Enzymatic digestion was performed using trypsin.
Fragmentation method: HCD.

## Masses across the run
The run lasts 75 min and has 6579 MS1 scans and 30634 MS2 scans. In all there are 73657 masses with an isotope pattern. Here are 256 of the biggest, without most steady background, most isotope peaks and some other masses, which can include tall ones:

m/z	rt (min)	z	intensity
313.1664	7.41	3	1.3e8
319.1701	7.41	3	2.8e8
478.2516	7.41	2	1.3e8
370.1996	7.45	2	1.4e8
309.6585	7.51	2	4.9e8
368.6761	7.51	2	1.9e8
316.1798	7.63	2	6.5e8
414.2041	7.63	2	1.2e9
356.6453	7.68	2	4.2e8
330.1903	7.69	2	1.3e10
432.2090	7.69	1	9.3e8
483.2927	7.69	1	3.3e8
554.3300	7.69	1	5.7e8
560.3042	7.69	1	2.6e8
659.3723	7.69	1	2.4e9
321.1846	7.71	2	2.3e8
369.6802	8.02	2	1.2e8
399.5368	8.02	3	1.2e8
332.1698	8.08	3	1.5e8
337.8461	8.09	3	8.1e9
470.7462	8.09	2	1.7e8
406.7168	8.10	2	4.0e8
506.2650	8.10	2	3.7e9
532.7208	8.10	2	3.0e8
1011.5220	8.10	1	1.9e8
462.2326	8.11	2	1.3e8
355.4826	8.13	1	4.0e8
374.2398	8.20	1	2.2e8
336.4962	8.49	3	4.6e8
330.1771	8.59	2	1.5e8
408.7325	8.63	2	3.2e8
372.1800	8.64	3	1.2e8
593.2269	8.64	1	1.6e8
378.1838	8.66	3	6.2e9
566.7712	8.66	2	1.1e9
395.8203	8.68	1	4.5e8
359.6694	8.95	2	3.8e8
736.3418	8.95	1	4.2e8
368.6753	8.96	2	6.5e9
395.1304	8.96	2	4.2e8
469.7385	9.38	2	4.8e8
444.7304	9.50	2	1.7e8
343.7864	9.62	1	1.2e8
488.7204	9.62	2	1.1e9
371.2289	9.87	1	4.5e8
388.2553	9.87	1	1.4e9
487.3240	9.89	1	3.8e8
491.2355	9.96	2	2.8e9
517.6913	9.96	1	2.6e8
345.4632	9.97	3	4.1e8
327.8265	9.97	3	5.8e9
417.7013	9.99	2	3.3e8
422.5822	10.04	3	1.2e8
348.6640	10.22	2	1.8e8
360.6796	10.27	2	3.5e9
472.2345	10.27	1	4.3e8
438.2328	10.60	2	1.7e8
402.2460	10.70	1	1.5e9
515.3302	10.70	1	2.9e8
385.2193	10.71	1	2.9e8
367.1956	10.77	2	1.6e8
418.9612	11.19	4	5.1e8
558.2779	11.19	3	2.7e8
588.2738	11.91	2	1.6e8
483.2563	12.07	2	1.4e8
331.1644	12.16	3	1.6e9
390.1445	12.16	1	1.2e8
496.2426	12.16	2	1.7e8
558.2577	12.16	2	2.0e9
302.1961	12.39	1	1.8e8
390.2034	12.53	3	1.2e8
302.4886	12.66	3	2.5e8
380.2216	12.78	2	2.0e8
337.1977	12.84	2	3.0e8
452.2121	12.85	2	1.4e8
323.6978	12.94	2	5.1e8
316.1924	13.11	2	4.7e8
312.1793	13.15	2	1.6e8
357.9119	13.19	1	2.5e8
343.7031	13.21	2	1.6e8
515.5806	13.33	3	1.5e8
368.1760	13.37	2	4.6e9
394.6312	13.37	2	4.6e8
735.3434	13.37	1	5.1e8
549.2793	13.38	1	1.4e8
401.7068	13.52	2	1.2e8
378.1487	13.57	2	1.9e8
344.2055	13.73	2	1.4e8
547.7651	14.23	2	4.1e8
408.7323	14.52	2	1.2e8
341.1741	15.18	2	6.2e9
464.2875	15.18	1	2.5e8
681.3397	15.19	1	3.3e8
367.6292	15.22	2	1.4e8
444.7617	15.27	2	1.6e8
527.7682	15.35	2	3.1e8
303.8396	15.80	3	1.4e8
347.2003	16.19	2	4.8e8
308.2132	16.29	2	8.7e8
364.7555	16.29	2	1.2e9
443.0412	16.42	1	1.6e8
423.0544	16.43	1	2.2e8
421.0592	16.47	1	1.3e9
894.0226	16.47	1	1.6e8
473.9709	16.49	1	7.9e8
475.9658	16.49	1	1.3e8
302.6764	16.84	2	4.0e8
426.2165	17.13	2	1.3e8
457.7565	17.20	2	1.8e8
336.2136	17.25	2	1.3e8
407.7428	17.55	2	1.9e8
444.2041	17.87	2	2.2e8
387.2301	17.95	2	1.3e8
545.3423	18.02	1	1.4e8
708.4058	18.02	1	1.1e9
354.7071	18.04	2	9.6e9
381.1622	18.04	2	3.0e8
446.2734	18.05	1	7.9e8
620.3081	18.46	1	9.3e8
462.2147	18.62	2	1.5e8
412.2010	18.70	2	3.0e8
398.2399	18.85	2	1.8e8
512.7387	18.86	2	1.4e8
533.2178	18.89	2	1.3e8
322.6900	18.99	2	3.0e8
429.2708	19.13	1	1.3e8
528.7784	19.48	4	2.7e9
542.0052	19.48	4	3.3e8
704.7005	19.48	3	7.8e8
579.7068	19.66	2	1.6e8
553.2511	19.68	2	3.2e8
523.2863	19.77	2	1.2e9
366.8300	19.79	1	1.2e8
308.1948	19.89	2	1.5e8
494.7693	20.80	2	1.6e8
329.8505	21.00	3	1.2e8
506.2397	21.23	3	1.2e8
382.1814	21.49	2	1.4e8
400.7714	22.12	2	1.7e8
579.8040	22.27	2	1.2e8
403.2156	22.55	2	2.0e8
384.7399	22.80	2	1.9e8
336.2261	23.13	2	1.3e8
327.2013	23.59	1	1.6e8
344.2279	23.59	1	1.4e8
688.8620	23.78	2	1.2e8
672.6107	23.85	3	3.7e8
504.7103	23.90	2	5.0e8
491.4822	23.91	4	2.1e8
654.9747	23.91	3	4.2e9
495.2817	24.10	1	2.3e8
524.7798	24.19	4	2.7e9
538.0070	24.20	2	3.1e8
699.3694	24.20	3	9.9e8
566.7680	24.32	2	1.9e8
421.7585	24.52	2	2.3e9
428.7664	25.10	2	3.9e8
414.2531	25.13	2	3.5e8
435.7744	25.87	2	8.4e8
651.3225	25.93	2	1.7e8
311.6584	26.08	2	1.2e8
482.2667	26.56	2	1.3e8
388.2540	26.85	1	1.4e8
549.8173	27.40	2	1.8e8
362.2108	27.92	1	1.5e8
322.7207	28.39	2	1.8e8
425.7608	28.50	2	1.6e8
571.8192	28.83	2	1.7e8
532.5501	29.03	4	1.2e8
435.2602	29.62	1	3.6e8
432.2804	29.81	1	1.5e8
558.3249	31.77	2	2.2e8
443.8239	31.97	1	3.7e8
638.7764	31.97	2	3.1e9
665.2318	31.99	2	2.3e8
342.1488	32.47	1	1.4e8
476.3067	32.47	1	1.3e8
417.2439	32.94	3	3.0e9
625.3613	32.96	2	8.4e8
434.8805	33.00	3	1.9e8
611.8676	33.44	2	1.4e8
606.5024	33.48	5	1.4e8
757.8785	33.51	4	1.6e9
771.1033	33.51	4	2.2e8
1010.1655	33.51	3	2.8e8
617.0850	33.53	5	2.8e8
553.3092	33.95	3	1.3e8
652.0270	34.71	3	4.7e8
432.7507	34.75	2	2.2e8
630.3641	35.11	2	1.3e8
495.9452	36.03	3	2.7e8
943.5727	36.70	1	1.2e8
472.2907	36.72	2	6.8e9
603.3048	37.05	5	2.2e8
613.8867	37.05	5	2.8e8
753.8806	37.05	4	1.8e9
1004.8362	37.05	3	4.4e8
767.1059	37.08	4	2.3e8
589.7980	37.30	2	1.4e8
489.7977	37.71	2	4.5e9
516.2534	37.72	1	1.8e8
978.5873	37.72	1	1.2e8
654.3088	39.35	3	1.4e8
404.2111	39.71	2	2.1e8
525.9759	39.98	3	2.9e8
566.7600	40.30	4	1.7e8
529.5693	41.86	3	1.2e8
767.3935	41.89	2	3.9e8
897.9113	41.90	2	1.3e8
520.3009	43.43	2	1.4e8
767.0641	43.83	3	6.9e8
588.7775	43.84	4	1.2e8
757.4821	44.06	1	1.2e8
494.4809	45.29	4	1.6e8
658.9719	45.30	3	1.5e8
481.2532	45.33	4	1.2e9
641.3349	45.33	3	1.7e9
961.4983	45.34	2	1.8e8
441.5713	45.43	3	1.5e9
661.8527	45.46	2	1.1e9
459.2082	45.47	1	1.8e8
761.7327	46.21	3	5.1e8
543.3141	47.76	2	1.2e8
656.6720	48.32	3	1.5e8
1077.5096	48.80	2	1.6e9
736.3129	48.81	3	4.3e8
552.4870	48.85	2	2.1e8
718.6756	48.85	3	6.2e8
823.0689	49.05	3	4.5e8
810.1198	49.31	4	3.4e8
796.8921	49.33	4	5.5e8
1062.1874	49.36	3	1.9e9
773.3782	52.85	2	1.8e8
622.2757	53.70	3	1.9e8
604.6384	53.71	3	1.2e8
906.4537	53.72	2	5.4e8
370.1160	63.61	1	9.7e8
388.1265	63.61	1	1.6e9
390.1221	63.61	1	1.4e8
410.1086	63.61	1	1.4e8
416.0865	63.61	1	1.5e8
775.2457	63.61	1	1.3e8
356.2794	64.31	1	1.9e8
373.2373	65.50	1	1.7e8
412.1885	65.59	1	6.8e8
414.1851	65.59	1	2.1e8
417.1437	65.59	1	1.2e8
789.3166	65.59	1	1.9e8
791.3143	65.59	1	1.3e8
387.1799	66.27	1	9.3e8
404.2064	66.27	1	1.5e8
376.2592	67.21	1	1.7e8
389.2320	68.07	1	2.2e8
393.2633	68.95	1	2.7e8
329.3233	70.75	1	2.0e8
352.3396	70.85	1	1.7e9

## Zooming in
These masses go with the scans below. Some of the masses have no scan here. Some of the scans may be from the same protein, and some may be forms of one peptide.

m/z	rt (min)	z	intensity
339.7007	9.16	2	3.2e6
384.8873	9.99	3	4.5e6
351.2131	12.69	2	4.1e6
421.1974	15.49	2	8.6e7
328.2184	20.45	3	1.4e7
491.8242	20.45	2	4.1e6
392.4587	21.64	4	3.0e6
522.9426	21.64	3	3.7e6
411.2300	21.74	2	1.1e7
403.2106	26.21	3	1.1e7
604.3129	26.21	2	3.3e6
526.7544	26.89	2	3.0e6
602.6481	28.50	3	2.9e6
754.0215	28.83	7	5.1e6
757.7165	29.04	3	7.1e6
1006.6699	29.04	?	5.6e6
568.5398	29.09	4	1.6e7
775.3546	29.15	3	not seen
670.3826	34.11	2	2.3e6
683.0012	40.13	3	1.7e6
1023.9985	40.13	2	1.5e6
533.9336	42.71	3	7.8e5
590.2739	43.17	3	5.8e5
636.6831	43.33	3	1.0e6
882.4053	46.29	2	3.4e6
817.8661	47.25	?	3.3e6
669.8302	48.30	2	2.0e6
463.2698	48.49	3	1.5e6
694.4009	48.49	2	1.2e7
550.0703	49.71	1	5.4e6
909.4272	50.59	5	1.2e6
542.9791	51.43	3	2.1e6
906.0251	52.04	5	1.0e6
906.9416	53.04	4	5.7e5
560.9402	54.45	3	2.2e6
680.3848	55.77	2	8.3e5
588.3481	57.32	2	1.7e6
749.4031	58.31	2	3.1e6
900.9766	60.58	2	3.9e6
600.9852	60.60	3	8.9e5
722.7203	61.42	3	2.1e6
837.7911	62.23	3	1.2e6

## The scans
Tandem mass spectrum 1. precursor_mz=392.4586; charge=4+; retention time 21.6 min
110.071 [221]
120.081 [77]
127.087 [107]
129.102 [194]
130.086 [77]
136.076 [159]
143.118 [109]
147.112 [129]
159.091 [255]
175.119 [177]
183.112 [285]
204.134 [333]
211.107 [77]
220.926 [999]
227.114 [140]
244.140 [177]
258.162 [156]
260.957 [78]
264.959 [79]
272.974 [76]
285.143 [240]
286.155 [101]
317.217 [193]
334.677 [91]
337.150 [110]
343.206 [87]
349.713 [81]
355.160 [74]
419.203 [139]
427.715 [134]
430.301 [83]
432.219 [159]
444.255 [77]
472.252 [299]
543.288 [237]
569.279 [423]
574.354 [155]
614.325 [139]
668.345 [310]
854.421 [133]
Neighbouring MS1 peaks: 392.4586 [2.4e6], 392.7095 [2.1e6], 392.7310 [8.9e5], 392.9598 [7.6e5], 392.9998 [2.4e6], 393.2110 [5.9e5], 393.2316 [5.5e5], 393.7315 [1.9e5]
Best match: SRVEAAVWVHQER
Confidence: firm
Alternatives: n/a
Labelled peaks:
110.071 → immonium H
159.091 → immonium W
175.119 → y1
227.114 → b2-NH3
244.140 → b2
285.143 → y4++
286.155 → int(VW)
334.677 → y5++
343.206 → b3
419.203 → y6-NH3++
427.715 → y6++
432.219 → y3
444.255 → a4
472.252 → b4
543.288 → b5
569.279 → y4
614.325 → b6
668.345 → y5
854.421 → y6

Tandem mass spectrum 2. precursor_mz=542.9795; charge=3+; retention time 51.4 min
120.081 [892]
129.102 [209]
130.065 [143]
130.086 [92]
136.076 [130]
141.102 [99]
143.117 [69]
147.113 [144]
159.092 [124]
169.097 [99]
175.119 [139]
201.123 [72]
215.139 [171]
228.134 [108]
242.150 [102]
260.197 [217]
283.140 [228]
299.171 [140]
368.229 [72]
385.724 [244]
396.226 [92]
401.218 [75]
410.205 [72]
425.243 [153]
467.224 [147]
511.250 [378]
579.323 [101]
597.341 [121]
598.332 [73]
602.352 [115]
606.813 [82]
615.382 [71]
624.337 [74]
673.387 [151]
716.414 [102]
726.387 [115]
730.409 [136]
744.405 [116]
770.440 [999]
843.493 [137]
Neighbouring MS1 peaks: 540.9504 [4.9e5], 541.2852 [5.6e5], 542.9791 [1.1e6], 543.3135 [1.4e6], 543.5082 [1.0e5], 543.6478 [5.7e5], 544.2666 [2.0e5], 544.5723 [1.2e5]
Best match: unidentified

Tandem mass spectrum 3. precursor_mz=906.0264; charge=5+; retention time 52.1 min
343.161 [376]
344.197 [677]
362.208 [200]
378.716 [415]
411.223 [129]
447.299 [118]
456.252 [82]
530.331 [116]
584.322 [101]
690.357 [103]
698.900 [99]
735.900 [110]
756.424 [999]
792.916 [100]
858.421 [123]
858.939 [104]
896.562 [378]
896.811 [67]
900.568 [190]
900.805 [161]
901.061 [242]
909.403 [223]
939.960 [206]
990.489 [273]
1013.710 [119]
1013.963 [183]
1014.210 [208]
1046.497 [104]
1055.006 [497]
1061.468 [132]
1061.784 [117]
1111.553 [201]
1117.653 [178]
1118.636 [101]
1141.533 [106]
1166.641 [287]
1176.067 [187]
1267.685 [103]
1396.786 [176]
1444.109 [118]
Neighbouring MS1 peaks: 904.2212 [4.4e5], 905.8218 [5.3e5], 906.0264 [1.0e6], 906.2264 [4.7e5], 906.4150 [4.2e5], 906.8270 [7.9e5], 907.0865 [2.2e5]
Best match: FTLLPTC(cam)C(cam)LGNC(cam)DKGPNMMIDEDTHSHLTPEAIPELLER via the M+1 peak
Confidence: tentative
Alternatives: n/a
Labelled peaks:
344.197 → b3-H2O
362.208 → b3
378.716 → y6++
411.223 → int(PEAI)
530.331 → y4
756.424 → y6
909.403 → b16-NH3++
1166.641 → y10
1267.685 → y11

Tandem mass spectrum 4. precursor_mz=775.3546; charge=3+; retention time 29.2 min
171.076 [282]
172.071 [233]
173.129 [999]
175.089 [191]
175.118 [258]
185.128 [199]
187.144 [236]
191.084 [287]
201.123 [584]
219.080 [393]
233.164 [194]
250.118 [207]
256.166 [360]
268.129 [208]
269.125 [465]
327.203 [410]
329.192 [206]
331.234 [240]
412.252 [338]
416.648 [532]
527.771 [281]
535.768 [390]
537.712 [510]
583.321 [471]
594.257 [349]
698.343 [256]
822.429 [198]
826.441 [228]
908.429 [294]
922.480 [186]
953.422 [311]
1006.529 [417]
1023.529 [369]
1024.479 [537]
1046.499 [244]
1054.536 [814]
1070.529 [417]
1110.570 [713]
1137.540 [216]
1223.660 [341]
Best match: VRQEEHIELIASENYTSPR plus an iron(III) ion in place of three protons (+52.911 Da), site not determined
Confidence: tentative
Alternatives: n/a
Labelled peaks:
175.118 → y1
416.648 → b6++
537.712 → b8++
594.257 → b9++
953.422 → y8
1024.479 → y9
1137.540 → y10

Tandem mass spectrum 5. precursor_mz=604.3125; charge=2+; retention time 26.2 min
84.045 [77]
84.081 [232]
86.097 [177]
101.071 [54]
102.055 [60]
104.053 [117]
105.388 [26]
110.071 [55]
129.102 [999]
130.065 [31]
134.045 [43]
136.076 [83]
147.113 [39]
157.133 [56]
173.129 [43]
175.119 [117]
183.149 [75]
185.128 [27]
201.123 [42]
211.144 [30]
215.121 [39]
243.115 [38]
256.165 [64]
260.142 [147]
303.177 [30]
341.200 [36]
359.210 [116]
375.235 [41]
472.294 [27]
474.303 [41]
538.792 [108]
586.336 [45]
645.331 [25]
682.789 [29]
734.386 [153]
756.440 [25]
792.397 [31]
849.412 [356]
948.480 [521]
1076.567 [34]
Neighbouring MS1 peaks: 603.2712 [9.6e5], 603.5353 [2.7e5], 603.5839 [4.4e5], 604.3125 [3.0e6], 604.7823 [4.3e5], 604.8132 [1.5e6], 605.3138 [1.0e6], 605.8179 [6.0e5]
Best match: MKVDEMVTVR
Confidence: firm
Alternatives: n/a
Labelled peaks:
84.045 → immonium E-H2O
84.081 → immonium K-NH3
102.055 → immonium E
104.053 → immonium M
173.129 → int(VT-CO)
175.119 → y1
201.123 → int(VT)
243.115 → b2-NH3
260.142 → b2
303.177 → y5++
341.200 → b3-H2O
359.210 → b3
375.235 → y3
474.303 → y4
538.792 → y9++
734.386 → y6
849.412 → y7
948.480 → y8
1076.567 → y9

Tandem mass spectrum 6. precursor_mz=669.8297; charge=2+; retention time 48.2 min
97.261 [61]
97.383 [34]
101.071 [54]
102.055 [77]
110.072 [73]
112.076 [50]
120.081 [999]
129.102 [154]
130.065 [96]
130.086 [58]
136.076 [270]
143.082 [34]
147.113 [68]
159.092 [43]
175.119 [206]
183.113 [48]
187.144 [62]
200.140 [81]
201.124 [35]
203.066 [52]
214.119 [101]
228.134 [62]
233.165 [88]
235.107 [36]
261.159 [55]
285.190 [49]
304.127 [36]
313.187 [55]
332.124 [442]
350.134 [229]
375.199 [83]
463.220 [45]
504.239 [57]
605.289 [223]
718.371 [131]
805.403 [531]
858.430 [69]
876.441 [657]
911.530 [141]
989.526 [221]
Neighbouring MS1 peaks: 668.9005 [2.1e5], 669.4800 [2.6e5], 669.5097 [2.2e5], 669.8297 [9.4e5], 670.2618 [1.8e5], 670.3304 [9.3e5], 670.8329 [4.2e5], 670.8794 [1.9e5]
Best match: DSFLASLTEAER
Confidence: firm
Alternatives: n/a
Labelled peaks:
102.055 → immonium E
120.081 → immonium F
175.119 → y1
183.113 → int(SL-H2O)
201.124 → int(SL)
203.066 → b2
233.165 → int(FL-CO)
235.107 → int(SF)
261.159 → int(FL)
332.124 → b3-H2O
350.134 → b3
375.199 → y3
463.220 → b4
504.239 → y4
605.289 → y5
718.371 → y6
805.403 → y7
858.430 → y8-H2O
876.441 → y8
989.526 → y9

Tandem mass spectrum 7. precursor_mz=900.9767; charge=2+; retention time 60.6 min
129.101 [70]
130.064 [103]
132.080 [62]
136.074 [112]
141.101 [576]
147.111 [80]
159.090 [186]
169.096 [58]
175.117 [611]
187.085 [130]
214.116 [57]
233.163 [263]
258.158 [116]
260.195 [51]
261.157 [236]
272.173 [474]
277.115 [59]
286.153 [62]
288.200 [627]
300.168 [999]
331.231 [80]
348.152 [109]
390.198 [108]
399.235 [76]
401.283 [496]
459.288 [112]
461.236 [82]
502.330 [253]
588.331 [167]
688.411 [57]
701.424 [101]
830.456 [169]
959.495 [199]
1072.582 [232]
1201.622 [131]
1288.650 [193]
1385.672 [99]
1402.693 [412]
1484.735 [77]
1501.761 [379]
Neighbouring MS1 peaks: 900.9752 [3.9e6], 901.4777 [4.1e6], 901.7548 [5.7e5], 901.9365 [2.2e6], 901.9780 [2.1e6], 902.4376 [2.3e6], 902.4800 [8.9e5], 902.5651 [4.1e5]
Best match: IWVNSELEEIEQALK
Confidence: firm
Alternatives: n/a
Labelled peaks:
129.101 → y1-H2O
147.111 → y1
159.090 → immonium W
214.116 → int(VN)
258.158 → int(WV-CO)
260.195 → y2
272.173 → a2
286.153 → int(WV)
300.168 → b2
331.231 → y3
399.235 → b3
459.288 → y4
588.331 → y5
830.456 → y7
959.495 → y8
1072.582 → y9
1201.622 → y10
1288.650 → y11
1385.672 → y12-NH3
1402.693 → y12
1484.735 → y13-NH3
1501.761 → y13

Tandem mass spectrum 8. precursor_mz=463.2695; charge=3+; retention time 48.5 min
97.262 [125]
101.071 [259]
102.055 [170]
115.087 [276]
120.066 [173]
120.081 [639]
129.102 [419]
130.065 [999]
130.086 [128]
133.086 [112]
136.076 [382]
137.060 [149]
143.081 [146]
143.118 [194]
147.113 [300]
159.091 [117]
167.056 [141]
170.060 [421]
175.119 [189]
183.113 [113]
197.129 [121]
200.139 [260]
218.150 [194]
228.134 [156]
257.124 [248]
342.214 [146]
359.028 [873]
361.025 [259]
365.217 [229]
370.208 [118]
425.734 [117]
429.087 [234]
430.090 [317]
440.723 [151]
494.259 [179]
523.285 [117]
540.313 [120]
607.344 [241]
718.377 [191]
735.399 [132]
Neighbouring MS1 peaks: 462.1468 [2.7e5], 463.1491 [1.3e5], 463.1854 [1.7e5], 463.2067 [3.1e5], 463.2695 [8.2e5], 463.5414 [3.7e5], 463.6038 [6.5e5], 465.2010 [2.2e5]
Best match: AANIIGIQIEFAK
Confidence: firm
Alternatives: n/a
Labelled peaks:
101.071 → immonium Q
102.055 → immonium E
115.087 → a2
120.081 → immonium F
129.102 → y1-H2O
130.086 → y1-NH3
143.081 → b2
147.113 → y1
183.113 → y3++
200.139 → y2-H2O
218.150 → y2
257.124 → b3
342.214 → a4
365.217 → y3
370.208 → b4
494.259 → y4
523.285 → b6-NH3
540.313 → b6
607.344 → y5
718.377 → y6-NH3
735.399 → y6

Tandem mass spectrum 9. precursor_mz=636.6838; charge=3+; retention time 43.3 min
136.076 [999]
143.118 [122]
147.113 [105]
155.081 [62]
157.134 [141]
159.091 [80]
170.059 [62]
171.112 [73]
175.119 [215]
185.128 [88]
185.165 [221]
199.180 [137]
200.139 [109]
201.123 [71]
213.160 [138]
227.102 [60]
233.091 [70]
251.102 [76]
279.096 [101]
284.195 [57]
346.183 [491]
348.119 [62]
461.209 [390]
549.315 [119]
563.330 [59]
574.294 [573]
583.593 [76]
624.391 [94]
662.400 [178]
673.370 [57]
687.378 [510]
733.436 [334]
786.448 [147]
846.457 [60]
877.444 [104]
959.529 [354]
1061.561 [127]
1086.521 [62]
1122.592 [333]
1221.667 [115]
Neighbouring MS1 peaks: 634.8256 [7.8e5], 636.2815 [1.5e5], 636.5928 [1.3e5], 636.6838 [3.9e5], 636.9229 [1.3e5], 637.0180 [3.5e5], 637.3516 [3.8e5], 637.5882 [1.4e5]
Best match: AVAGLHIAPEYVLIDGNR
Confidence: firm
Alternatives: n/a
Labelled peaks:
136.076 → immonium Y
143.118 → a2
157.134 → int(IA-CO)
171.112 → b2
175.119 → y1
185.128 → int(IA)
185.165 → int(VL-CO)
213.160 → int(VL)
227.102 → int(PE)
346.183 → y3
461.209 → y4
549.315 → b6
574.294 → y5
662.400 → b7
687.378 → y6
733.436 → b8
786.448 → y7
959.529 → b10
1122.592 → b11
1221.667 → b12

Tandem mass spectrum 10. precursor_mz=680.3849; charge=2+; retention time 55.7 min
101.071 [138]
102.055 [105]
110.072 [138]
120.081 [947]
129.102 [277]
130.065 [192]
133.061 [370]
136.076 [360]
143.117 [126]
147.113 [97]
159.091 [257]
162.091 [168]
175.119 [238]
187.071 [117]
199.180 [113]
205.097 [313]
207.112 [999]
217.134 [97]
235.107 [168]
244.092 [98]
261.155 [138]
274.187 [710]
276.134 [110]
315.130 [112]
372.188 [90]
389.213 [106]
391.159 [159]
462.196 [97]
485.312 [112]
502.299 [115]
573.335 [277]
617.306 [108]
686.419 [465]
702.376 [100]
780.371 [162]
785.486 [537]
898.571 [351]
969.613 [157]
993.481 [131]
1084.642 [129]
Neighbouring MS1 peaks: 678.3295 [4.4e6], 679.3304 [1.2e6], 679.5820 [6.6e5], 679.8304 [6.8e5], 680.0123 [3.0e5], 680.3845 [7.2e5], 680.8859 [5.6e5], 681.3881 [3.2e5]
Best match: FGADALVLALDVR
Confidence: firm
Alternatives: n/a
Labelled peaks:
120.081 → immonium F
175.119 → y1
187.071 → int(AD)
205.097 → b2
244.092 → int(GAD)
274.187 → y2
276.134 → b3
315.130 → int(GADA)
372.188 → y3-NH3
389.213 → y3
391.159 → b4
462.196 → b5
485.312 → y9++
502.299 → y4
573.335 → y5
686.419 → y6
785.486 → y7
898.571 → y8
969.613 → y9
1084.642 → y10

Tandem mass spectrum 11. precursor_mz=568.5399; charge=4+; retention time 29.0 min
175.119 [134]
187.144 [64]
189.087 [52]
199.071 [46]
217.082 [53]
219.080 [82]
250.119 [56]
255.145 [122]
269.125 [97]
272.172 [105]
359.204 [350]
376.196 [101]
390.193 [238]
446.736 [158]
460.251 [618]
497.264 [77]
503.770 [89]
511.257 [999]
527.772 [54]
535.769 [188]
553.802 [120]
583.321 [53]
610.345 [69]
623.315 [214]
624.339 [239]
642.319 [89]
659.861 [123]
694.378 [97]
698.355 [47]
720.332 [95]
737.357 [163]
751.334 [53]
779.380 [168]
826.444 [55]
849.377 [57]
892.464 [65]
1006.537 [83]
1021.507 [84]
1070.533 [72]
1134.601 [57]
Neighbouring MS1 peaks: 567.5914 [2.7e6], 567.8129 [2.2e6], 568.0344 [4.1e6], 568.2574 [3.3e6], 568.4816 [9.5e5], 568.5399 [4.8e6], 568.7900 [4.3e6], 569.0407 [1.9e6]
Best match: VRQEEHIELIASENYTSPR
Confidence: firm
Alternatives: n/a
Labelled peaks:
175.119 → y1
189.087 → int(TS)
199.071 → int(SE-H2O)
217.082 → int(SE)
255.145 → y2-NH3
272.172 → y2
359.204 → y3
390.193 → b6++
446.736 → b7++
460.251 → y4
511.257 → b8++
623.315 → y5
624.339 → b10++
642.319 → b5
659.861 → b11++
720.332 → y6-NH3
737.357 → y6
779.380 → b6
849.377 → y7-NH3
892.464 → b7
1021.507 → b8
1134.601 → b9

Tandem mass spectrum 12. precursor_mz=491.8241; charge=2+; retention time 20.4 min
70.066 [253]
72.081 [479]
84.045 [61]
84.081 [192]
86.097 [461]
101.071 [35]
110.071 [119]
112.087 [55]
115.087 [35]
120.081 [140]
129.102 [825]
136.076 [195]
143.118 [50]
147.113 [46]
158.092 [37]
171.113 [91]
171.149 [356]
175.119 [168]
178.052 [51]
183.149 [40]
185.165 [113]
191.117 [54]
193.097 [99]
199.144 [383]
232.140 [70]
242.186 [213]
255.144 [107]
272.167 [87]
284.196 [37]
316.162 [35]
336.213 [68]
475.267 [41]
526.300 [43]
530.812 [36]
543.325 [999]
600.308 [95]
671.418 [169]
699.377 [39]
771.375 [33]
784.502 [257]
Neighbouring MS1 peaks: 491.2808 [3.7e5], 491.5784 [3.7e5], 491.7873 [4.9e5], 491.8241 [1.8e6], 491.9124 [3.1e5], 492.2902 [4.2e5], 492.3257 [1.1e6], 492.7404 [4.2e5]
Best match: VVLKPITGR
Confidence: firm
Alternatives: n/a
Labelled peaks:
70.066 → immonium P
72.081 → immonium V
84.081 → immonium K-NH3
86.097 → immonium L/I
112.087 → immonium R-NH3
158.092 → y1-NH3
171.149 → a2
175.119 → y1
199.144 → b2
232.140 → y2
242.186 → int(LK)
272.167 → y5++
316.162 → y3-NH3
336.213 → y6++
526.300 → y5-NH3
543.325 → y5
671.418 → y6
784.502 → y7

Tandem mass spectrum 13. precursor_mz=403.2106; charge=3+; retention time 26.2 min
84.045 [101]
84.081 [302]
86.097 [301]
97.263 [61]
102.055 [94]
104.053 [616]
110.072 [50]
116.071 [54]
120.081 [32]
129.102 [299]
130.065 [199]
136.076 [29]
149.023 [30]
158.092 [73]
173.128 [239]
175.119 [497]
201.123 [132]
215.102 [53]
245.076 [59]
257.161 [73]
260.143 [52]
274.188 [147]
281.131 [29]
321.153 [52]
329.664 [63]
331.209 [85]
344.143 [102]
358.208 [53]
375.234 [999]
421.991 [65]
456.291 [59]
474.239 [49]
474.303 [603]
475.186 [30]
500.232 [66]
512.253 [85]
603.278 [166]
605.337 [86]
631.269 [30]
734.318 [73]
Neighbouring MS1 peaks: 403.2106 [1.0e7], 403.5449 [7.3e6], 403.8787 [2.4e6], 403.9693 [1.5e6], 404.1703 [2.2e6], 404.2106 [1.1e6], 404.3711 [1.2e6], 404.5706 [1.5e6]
The same neutral mass as scan 5, in a different charge state and at about the same time. The peaks in common include scan 5's b2, y1, y3 and y4.
Best match: MKVDEMVTVR
Confidence: firm
Alternatives: n/a
Labelled peaks:
84.045 → immonium E-H2O
84.081 → immonium K-NH3
102.055 → immonium E
104.053 → immonium M
158.092 → y1-NH3
173.128 → int(VT-CO)
175.119 → y1
201.123 → int(VT)
215.102 → int(VD)
245.076 → int(DE)
257.161 → y2-NH3
260.143 → b2
274.188 → y2
344.143 → int(VDE)
358.208 → y3-NH3
375.234 → y3
456.291 → y4-H2O
474.239 → b4
474.303 → y4
475.186 → int(VDEM)
603.278 → b5
605.337 → y5
734.318 → b6

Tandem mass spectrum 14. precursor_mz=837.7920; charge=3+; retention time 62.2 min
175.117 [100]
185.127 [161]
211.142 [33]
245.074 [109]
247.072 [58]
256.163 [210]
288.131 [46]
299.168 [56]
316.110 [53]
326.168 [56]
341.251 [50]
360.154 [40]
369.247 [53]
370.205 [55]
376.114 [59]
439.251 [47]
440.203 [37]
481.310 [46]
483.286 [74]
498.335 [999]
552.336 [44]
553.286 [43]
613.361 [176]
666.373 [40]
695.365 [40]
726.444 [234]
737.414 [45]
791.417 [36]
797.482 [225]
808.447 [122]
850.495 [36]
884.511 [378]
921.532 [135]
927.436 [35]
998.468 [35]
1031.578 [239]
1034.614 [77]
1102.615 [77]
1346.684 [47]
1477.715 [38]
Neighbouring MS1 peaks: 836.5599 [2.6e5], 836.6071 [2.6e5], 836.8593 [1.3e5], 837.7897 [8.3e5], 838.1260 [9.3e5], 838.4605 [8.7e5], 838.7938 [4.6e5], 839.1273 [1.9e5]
Best match: ALAINPDILLMDEAFSALDPLIR
Confidence: firm
Alternatives: n/a
Labelled peaks:
175.117 → y1
185.127 → b2
211.142 → int(PL)
245.074 → int(DE)
247.072 → int(MD)
256.163 → b3
299.168 → int(AIN)
316.110 → int(DEA)
326.168 → int(PDI)
341.251 → a4
360.154 → int(LMD)
369.247 → b4
376.114 → int(MDE)
439.251 → int(PDIL)
481.310 → y4-NH3
483.286 → b5
498.335 → y4
552.336 → int(PDILL)
613.361 → y5
695.365 → b7
726.444 → y6
791.417 → b8-NH3
797.482 → y7
808.447 → b8
884.511 → y8
921.532 → b9
1031.578 → y9
1034.614 → b10
1102.615 → y10
1346.684 → y12
1477.715 → y13

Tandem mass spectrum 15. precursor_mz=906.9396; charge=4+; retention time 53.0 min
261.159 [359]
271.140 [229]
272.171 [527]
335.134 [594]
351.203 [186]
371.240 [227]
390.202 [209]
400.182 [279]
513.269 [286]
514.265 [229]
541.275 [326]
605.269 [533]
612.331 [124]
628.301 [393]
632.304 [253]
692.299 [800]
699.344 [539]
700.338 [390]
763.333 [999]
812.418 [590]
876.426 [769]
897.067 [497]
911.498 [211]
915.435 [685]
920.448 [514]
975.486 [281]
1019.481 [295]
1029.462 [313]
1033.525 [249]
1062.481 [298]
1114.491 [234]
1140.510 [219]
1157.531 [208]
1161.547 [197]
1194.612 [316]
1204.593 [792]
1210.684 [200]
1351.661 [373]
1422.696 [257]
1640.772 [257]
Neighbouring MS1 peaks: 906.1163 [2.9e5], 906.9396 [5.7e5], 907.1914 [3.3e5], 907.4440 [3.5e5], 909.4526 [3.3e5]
Best match: AAGAELVGMEDLAEQIKKGEMN(deam)FDVVIASPDAM(ox)R via the M+2 peak
Confidence: fair
Alternatives: AAGAELVGMEDLAEQ(deam)IKKGEMNFDVVIASPDAM(ox)R via the M+2 peak (speculative); AAGAELVGMEDLAEQIKKGEMNFDVVIASPDAM(ox)R via the M+3 peak (speculative)
Labelled peaks under the best match:
271.140 → b4
400.182 → b5
513.269 → b6
605.269 → y5
612.331 → b7
628.301 → y6-CH4SO
692.299 → y6
699.344 → y7-CH4SO
763.333 → y7
812.418 → y8-CH4SO
876.426 → y8
975.486 → y9
1157.531 → b12

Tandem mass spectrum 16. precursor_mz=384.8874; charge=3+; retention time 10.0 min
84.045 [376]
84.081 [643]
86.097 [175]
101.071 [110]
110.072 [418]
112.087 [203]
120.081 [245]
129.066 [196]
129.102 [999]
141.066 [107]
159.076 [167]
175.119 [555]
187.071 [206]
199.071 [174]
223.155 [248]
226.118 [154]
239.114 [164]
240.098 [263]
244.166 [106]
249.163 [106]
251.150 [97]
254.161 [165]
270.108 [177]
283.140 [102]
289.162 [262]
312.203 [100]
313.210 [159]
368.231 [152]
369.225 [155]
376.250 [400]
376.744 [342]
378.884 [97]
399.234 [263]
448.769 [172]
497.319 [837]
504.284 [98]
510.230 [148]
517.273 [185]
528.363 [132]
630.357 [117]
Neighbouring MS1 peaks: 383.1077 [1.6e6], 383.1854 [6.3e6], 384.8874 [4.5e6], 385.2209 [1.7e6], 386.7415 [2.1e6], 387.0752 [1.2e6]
Best match: QQVGDKPRPK
Confidence: firm
Alternatives: n/a
Labelled peaks:
84.045 → immonium Q-NH3
84.081 → immonium K-NH3
101.071 → a1
112.087 → immonium R-NH3
129.102 → y1-H2O
239.114 → b2-H2O
240.098 → b2-NH3
244.166 → y2
249.163 → y4++
313.210 → y5++
378.884 → p-H2O+++
399.234 → y7++
448.769 → y8++
497.319 → y4
504.284 → y9-NH3++
510.230 → b5-H2O

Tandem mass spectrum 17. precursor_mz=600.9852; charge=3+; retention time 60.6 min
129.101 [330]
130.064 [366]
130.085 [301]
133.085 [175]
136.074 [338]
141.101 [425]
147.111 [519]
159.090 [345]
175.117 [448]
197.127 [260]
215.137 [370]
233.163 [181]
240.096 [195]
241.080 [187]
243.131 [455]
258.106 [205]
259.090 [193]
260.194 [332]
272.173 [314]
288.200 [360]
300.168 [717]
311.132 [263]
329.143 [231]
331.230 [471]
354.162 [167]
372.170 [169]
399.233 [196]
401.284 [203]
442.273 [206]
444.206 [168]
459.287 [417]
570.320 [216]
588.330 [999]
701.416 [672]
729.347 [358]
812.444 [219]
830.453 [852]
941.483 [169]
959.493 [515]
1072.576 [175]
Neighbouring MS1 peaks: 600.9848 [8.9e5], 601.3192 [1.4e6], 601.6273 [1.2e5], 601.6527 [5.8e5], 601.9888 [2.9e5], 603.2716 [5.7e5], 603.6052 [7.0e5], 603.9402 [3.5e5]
The same neutral mass as scan 7, in a different charge state and at about the same time. Shared peaks include that scan's y1, y2, y3, y4, y5, y7, y8 and y9.
Best match: IWVNSELEEIEQALK
Confidence: firm
Alternatives: n/a
Labelled peaks:
129.101 → y1-H2O
130.085 → y1-NH3
147.111 → y1
159.090 → immonium W
215.137 → int(EL-CO)
240.096 → int(EQ-H2O)
241.080 → int(EE-H2O)
243.131 → int(EL)
258.106 → int(EQ)
259.090 → int(EE)
260.194 → y2
272.173 → a2
300.168 → b2
311.132 → int(EQA-H2O)
329.143 → int(EQA)
331.230 → y3
354.162 → int(ELE-H2O)
372.170 → int(ELE)
399.233 → b3
444.206 → int(NSEL)
459.287 → y4
570.320 → y5-H2O
588.330 → y5
701.416 → y6
729.347 → b6
812.444 → y7-H2O
830.453 → y7
941.483 → y8-H2O
959.493 → y8
1072.576 → y9

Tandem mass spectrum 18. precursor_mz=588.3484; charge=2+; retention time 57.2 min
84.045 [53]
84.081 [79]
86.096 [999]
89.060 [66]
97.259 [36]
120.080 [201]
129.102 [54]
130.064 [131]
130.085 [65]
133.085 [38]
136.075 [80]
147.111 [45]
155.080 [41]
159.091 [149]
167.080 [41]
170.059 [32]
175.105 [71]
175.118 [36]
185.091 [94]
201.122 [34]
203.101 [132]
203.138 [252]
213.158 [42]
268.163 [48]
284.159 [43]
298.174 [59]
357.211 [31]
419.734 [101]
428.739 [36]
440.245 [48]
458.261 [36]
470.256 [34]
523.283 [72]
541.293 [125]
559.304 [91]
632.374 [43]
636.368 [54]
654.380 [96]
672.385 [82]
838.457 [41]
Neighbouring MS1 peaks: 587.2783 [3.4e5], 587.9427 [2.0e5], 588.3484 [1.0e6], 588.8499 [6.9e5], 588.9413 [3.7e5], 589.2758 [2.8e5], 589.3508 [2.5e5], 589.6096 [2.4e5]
Best match: TTLTAAITTVLA
Confidence: fair
Alternatives: n/a
Labelled peaks:
86.096 → immonium L/I
175.105 → a2
185.091 → b2-H2O
201.122 → int(TV)
203.101 → b2
203.138 → y2
213.158 → int(VL)
298.174 → b3-H2O
357.211 → int(LTAA)
470.256 → b5-H2O
541.293 → b6-H2O
559.304 → b6
654.380 → b7-H2O
672.385 → b7

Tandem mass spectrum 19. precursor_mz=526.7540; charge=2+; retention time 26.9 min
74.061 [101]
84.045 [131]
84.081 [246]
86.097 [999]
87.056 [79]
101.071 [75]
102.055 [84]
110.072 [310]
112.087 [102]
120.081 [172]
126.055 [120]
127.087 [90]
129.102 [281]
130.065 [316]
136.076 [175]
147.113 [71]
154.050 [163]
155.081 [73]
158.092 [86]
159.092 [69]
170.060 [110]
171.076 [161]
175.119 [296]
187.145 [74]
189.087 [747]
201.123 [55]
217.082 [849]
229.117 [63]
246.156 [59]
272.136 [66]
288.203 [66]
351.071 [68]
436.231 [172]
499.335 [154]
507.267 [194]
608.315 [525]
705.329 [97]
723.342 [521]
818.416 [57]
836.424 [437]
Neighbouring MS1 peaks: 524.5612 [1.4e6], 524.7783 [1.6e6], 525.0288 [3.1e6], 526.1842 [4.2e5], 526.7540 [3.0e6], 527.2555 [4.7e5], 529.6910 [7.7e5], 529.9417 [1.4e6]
Best match: SELDTAFNR
Confidence: firm
Alternatives: n/a
Labelled peaks:
74.061 → immonium T
84.045 → immonium E-H2O
86.097 → immonium L/I
87.056 → immonium N
102.055 → immonium E
112.087 → immonium R-NH3
120.081 → immonium F
158.092 → y1-NH3
175.119 → y1
189.087 → a2
201.123 → int(LD-CO)
217.082 → b2
229.117 → int(LD)
272.136 → y2-NH3
436.231 → y3
507.267 → y4
608.315 → y5
705.329 → y6-H2O
723.342 → y6
818.416 → y7-H2O
836.424 → y7

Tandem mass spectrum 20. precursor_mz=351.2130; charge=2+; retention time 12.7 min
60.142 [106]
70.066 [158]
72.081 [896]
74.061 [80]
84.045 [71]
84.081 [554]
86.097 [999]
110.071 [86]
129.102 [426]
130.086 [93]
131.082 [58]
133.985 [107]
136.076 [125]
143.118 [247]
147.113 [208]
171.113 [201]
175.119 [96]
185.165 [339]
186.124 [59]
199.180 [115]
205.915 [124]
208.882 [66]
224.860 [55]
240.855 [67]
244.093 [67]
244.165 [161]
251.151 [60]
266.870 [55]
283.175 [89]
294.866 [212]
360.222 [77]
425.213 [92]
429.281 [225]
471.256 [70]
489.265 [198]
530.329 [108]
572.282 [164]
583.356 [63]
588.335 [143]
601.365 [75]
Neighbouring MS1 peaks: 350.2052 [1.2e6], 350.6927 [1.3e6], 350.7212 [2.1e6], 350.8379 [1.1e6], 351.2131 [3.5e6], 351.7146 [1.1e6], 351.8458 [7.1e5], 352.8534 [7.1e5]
Best match: IVEGGVK
Confidence: firm
Alternatives: n/a
Labelled peaks:
72.081 → immonium V
84.045 → immonium E-H2O
84.081 → immonium K-NH3
86.097 → immonium L/I
129.102 → y1-H2O
130.086 → y1-NH3
147.113 → y1
185.165 → a2
244.093 → int(EGG)
360.222 → y4
471.256 → y5-H2O
489.265 → y5
588.335 → y6

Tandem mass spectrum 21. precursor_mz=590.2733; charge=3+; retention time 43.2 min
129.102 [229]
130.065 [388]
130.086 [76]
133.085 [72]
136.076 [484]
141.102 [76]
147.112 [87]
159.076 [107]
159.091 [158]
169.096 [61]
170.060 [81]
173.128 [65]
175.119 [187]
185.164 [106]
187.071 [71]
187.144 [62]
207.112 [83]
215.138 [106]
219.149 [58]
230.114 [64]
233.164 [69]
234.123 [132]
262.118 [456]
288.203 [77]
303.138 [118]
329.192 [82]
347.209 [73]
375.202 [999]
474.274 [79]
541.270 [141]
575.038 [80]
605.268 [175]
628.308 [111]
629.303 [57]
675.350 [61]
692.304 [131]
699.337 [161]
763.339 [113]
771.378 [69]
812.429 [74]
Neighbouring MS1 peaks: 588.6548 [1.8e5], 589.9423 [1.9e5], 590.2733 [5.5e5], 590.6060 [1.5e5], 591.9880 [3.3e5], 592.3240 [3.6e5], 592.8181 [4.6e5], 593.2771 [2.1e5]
Best match: GEMNFDVVIASPDAM(ox)R via the M+1 peak
Confidence: fair
Alternatives: n/a
Labelled peaks:
159.076 → a2
175.119 → y1
187.071 → b2
303.138 → y5++
329.192 → y3-CH4SO
541.270 → y5-CH4SO
605.268 → y5
628.308 → y6-CH4SO
692.304 → y6
699.337 → y7-CH4SO
763.339 → y7
812.429 → y8-CH4SO

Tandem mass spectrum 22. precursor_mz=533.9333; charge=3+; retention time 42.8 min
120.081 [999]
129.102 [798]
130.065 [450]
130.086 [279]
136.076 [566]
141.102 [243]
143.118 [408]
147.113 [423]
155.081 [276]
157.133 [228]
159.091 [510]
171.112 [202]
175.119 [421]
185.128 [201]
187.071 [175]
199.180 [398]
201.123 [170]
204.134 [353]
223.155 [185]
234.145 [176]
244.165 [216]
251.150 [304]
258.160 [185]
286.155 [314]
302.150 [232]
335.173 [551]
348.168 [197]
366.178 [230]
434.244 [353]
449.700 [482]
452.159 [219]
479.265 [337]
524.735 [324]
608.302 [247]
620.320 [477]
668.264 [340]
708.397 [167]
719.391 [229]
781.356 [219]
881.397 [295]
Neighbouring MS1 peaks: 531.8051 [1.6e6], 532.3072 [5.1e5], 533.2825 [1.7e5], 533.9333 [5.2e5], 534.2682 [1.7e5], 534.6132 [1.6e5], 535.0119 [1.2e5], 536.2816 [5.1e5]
Best match: HLDLDTGEVWVMGK
Confidence: firm
Alternatives: n/a
Labelled peaks:
129.102 → y1-H2O
130.086 → y1-NH3
147.113 → y1
159.091 → immonium W
204.134 → y2
223.155 → a2
251.150 → b2
302.150 → y5-NH3++
335.173 → y3
348.168 → b6++
366.178 → b3
434.244 → y4
479.265 → b4
620.320 → y5
719.391 → y6
881.397 → b8

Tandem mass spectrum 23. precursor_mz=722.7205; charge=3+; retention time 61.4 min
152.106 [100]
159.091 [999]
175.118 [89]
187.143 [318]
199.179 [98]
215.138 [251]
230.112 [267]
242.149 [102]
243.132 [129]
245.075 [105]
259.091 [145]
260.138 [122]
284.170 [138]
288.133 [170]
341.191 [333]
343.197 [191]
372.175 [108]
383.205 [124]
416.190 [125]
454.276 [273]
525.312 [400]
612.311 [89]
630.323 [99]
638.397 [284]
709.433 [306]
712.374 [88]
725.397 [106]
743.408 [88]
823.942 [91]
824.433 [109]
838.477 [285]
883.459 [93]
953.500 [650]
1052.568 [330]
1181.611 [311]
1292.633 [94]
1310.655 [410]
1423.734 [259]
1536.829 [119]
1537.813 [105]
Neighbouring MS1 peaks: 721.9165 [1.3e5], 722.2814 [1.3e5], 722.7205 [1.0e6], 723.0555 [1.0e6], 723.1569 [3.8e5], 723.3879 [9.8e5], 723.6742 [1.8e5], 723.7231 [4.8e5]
Best match: no reliable match

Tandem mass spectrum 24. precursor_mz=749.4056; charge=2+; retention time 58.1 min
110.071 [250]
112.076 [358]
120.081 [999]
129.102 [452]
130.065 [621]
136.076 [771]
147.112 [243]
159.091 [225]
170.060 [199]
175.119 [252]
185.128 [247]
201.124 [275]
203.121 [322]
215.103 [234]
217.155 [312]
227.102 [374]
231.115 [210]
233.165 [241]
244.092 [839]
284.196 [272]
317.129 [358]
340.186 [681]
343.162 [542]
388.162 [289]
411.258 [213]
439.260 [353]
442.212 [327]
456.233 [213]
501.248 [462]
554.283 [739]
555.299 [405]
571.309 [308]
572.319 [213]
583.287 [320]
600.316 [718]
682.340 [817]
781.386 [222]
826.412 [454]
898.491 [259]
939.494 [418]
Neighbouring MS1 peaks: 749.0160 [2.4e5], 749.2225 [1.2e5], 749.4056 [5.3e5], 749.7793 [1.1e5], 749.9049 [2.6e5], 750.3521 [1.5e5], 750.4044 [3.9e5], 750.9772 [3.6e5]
Best match: VMGQALPELVDQVV
Confidence: fair
Alternatives: n/a
Labelled peaks:
203.121 → a2
217.155 → y2
231.115 → b2
572.319 → a6
583.287 → b6-NH3
600.316 → b6
826.412 → b8
898.491 → y8
939.494 → b9

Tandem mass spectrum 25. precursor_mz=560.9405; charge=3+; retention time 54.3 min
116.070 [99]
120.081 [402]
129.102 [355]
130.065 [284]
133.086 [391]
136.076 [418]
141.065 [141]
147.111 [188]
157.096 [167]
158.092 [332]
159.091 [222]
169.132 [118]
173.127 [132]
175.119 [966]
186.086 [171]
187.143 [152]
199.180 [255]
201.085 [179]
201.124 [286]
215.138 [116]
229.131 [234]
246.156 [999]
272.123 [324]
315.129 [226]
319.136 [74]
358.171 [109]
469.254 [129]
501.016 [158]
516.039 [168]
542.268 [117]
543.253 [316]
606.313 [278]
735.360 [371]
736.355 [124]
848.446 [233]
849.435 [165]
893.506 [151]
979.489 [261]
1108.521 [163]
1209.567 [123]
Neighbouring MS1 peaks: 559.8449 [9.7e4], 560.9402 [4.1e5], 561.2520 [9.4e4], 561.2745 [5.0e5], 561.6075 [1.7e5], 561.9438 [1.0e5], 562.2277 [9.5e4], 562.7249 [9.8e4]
Best match: VGDLSTEMVE(me)HFFR
Confidence: tentative
Alternatives: VGDLSTE(me)MVEHFFR (speculative)
Labelled peaks under the best match:
120.081 → immonium F
129.102 → a2
157.096 → b2
158.092 → y1-NH3
175.119 → y1
272.123 → b3
469.254 → y3
606.313 → y4
848.446 → y6
1108.521 → y8
1209.567 → y9

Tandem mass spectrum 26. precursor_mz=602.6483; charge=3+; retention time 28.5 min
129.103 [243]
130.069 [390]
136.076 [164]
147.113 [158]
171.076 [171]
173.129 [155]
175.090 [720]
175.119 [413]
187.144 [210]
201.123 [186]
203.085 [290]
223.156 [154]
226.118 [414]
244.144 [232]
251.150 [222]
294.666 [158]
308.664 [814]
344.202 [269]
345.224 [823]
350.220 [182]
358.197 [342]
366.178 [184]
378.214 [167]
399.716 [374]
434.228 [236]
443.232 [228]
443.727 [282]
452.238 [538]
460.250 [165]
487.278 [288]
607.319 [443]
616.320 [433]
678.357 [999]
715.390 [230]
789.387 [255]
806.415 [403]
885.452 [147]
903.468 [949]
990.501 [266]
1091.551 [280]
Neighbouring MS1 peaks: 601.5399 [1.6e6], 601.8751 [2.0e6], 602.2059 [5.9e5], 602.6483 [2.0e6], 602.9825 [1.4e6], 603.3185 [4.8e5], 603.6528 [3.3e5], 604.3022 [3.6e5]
Best match: HLVHEVTSPQAFDGLR
Confidence: firm
Alternatives: n/a
Labelled peaks:
173.129 → int(VT-CO)
175.119 → y1
201.123 → int(VT)
223.156 → a2
226.118 → int(PQ)
244.144 → b4++
251.150 → b2
308.664 → b5++
345.224 → y3
350.220 → b3
358.197 → b6++
366.178 → int(VHE)
399.716 → b7-H2O++
443.727 → y8-NH3++
452.238 → b8++
460.250 → y4
487.278 → b4
607.319 → y5
616.320 → b5
678.357 → y6
715.390 → b6
789.387 → y7-NH3
806.415 → y7
885.452 → b8-H2O
903.468 → b8
990.501 → y9
1091.551 → y10

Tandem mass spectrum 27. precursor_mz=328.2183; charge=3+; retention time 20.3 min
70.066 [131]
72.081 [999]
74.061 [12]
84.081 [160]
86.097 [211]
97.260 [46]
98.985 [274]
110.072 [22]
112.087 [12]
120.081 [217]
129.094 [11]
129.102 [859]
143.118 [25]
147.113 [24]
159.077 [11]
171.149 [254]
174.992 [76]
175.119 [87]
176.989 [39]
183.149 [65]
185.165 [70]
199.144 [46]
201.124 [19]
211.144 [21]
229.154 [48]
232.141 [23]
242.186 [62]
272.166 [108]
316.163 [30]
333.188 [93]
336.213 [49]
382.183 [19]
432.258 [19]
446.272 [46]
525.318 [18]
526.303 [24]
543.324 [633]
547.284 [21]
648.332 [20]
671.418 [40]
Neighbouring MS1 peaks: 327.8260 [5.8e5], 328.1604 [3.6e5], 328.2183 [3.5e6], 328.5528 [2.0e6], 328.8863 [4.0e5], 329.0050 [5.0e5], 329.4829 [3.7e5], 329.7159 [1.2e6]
The same neutral mass as scan 12, at another charge and at about the same time. Shared peaks include scan 12's b2, y1, y2, y5, y5++, y6 and y6++.
Best match: VVLKPITGR
Confidence: firm
Alternatives: n/a
Labelled peaks:
70.066 → immonium P
72.081 → immonium V
74.061 → immonium T
84.081 → immonium K-NH3
86.097 → immonium L/I
112.087 → immonium R-NH3
159.077 → int(TG)
171.149 → a2
175.119 → y1
183.149 → int(PI-CO)
199.144 → b2
211.144 → int(PI)
232.141 → y2
242.186 → int(LK)
272.166 → y5++
316.163 → y3-NH3
333.188 → y3
336.213 → y6++
446.272 → y4
525.318 → y5-H2O
526.303 → y5-NH3
543.324 → y5
671.418 → y6

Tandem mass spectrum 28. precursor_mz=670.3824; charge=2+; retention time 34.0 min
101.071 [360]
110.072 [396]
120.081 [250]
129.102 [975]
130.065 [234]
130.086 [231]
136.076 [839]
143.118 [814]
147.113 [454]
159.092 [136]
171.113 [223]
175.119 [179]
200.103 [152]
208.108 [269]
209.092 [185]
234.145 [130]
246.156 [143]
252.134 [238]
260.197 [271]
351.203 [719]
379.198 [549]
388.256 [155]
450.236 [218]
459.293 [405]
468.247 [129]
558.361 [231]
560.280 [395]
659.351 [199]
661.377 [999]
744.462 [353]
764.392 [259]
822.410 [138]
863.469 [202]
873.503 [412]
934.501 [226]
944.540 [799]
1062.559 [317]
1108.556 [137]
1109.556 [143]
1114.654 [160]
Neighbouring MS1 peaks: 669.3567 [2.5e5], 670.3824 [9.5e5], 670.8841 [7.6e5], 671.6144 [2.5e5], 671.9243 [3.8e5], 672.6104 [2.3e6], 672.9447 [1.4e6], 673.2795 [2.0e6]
Best match: QPAVAESVVAQIK
Confidence: firm
Alternatives: n/a
Labelled peaks:
101.071 → a1
129.102 → y1-H2O
130.086 → y1-NH3
143.118 → int(AV-CO)
147.113 → y1
171.113 → int(AV)
200.103 → int(AQ)
208.108 → b2-H2O
209.092 → b2-NH3
260.197 → y2
379.198 → b4-NH3
388.256 → y3
450.236 → b5-NH3
459.293 → y4
468.247 → int(PAVAE)
558.361 → y5
661.377 → p-H2O++
744.462 → y7
764.392 → b8-H2O
863.469 → b9-H2O
873.503 → y8
934.501 → b10-H2O
944.540 → y9
1062.559 → b11-H2O
1114.654 → y11

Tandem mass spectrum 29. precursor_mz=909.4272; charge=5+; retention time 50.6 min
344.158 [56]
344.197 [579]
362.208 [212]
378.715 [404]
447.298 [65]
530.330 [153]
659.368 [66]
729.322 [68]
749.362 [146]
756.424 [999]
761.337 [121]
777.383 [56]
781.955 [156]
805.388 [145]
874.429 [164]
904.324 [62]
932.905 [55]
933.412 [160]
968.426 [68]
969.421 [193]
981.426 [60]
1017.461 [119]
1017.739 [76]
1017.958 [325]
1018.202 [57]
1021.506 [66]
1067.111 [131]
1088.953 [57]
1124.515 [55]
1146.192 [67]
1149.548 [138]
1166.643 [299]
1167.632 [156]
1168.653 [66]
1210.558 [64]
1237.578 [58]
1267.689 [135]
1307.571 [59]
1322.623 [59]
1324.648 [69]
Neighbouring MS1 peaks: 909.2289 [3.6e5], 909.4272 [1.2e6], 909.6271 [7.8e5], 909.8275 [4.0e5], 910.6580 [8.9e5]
Best match: FTLLPTC(cam)C(cam)LGNC(cam)DKGPNMM(ox)IDEDTHSHLTPEAIPELLER via the M+2 peak
Confidence: speculative
Alternatives: FTLLPTC(cam)C(cam)LGNC(cam)DKGPNM(ox)MIDEDTHSHLTPEAIPELLER via the M+2 peak (speculative)
Labelled peaks under the best match:
344.197 → b3-H2O
362.208 → b3
378.715 → y6++
530.330 → y4
659.368 → y5
756.424 → y6
1166.643 → y10
1267.689 → y11

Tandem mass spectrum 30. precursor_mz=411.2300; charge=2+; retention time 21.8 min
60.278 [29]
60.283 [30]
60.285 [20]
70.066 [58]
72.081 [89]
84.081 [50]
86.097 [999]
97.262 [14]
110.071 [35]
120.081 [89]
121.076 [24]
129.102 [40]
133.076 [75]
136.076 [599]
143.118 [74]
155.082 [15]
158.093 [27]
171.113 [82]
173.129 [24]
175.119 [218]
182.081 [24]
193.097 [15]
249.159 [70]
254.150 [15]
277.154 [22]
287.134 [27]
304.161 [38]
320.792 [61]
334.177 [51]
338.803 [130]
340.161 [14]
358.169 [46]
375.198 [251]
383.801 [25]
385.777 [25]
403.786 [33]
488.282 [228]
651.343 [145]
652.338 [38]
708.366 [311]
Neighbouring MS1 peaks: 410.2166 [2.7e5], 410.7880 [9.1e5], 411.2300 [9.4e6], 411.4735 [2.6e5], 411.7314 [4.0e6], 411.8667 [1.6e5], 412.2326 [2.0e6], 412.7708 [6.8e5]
Best match: LGYIAER
Confidence: firm
Alternatives: n/a
Labelled peaks:
86.097 → immonium L/I
136.076 → immonium Y
143.118 → a2
158.093 → y1-NH3
171.113 → b2
175.119 → y1
249.159 → int(YI-CO)
277.154 → int(YI)
287.134 → y2-NH3
304.161 → y2
334.177 → b3
358.169 → y3-NH3
375.198 → y3
488.282 → y4
651.343 → y5
708.366 → y6

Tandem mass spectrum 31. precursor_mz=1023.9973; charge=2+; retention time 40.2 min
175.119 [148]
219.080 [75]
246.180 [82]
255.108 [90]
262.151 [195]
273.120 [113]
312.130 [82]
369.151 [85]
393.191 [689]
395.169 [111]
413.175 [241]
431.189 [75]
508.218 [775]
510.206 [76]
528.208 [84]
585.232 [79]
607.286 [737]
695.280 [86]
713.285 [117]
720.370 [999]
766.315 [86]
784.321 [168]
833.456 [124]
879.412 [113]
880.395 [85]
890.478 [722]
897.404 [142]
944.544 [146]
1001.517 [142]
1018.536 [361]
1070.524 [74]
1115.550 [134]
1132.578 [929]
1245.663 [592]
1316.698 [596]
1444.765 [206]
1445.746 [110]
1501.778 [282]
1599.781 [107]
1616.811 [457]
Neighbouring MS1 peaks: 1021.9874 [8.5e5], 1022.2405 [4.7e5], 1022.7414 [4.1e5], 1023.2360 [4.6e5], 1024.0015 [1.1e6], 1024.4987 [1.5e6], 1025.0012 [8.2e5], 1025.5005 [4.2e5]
Best match: GGGTGTN(deam)GQALNQGIIVDMSR
Confidence: firm
Alternatives: n/a
Labelled peaks:
175.119 → y1
219.080 → int(MS)
255.108 → b4-H2O
262.151 → y2
273.120 → b4
312.130 → b5-H2O
393.191 → y3
413.175 → b6-H2O
431.189 → b6
508.218 → y4
528.208 → b7-H2O
585.232 → b8-H2O
607.286 → y5
713.285 → b9-H2O
720.370 → y6
784.321 → b10-H2O
833.456 → y7
890.478 → y8
897.404 → b11-H2O
1001.517 → y9-NH3
1018.536 → y9
1115.550 → y10-NH3
1132.578 → y10
1245.663 → y11
1316.698 → y12
1444.765 → y13
1501.778 → y14
1599.781 → y15-NH3
1616.811 → y15

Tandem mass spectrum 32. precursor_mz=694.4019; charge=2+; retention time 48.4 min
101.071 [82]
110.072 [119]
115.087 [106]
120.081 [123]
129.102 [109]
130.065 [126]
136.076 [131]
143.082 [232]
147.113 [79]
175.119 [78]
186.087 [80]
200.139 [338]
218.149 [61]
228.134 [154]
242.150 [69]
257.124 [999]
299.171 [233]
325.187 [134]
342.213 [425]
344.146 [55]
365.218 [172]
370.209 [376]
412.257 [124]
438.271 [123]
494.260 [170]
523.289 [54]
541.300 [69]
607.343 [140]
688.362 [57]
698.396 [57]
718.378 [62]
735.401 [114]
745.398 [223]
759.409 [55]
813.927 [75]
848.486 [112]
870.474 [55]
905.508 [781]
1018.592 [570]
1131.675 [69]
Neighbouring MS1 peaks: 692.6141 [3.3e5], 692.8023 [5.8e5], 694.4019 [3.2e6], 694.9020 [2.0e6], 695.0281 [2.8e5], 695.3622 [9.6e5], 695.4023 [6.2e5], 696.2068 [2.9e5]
The same neutral mass as scan 8, at another charge and at about the same time. The peaks in common include that scan's b3, b4, y1, y2, y3, y4, y5 and y6.
Best match: AANIIGIQIEFAK
Confidence: firm
Alternatives: n/a
Labelled peaks:
101.071 → immonium Q
115.087 → a2
120.081 → immonium F
129.102 → y1-H2O
143.082 → b2
147.113 → y1
186.087 → int(AN)
200.139 → y2-H2O
218.149 → y2
228.134 → int(NI)
242.150 → int(IQ)
257.124 → b3
299.171 → int(ANI)
342.213 → a4
365.218 → y3
370.209 → b4
412.257 → int(ANII)
494.260 → y4
523.289 → b6-NH3
607.343 → y5
718.378 → y6-NH3
735.401 → y6
848.486 → y7
905.508 → y8
1018.592 → y9
1131.675 → y10

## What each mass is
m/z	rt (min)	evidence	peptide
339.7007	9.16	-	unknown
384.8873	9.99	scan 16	QQVGDKPRPK
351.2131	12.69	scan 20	IVEGGVK
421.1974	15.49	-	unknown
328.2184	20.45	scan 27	VVLKPITGR
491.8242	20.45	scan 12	VVLKPITGR
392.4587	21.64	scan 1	SRVEAAVWVHQER
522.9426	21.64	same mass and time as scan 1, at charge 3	SRVEAAVWVHQER
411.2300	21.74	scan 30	LGYIAER
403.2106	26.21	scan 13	MKVDEMVTVR
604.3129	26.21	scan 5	MKVDEMVTVR
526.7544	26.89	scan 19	SELDTAFNR
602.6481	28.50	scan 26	HLVHEVTSPQAFDGLR
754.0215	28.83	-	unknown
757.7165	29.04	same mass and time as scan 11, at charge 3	VRQEEHIELIASENYTSPR
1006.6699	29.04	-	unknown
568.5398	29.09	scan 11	VRQEEHIELIASENYTSPR
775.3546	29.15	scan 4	VRQEEHIELIASENYTSPR with an iron(III) ion in place of three protons (+52.911 Da) (unlocalised) (only a guess)
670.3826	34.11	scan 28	QPAVAESVVAQIK
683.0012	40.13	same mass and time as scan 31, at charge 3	GGGTGTN(deam)GQALNQGIIVDMSR
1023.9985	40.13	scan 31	GGGTGTN(deam)GQALNQGIIVDMSR
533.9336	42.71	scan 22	HLDLDTGEVWVMGK
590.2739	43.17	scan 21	GEMNFDVVIASPDAM(ox)R via the M+1 peak (uncertain)
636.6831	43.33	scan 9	AVAGLHIAPEYVLIDGNR
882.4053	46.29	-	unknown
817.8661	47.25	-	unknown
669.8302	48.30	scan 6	DSFLASLTEAER
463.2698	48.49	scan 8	AANIIGIQIEFAK
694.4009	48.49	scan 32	AANIIGIQIEFAK
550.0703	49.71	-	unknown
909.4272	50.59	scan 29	FTLLPTC(cam)C(cam)LGNC(cam)DKGPNMM(ox)IDEDTHSHLTPEAIPELLER via the M+2 peak (only a guess)
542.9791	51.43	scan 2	unknown
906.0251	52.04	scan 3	FTLLPTC(cam)C(cam)LGNC(cam)DKGPNMMIDEDTHSHLTPEAIPELLER via the M+1 peak (uncertain)
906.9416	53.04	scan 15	AAGAELVGMEDLAEQIKKGEMN(deam)FDVVIASPDAM(ox)R via the M+2 peak (uncertain)
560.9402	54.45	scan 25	VGDLSTEMVE(me)HFFR (only a guess)
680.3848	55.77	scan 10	FGADALVLALDVR
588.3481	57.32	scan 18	TTLTAAITTVLA (uncertain)
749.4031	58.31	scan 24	VMGQALPELVDQVV (uncertain)
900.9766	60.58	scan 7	IWVNSELEEIEQALK
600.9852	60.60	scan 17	IWVNSELEEIEQALK
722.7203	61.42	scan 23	unknown
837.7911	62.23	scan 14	ALAINPDILLMDEAFSALDPLIR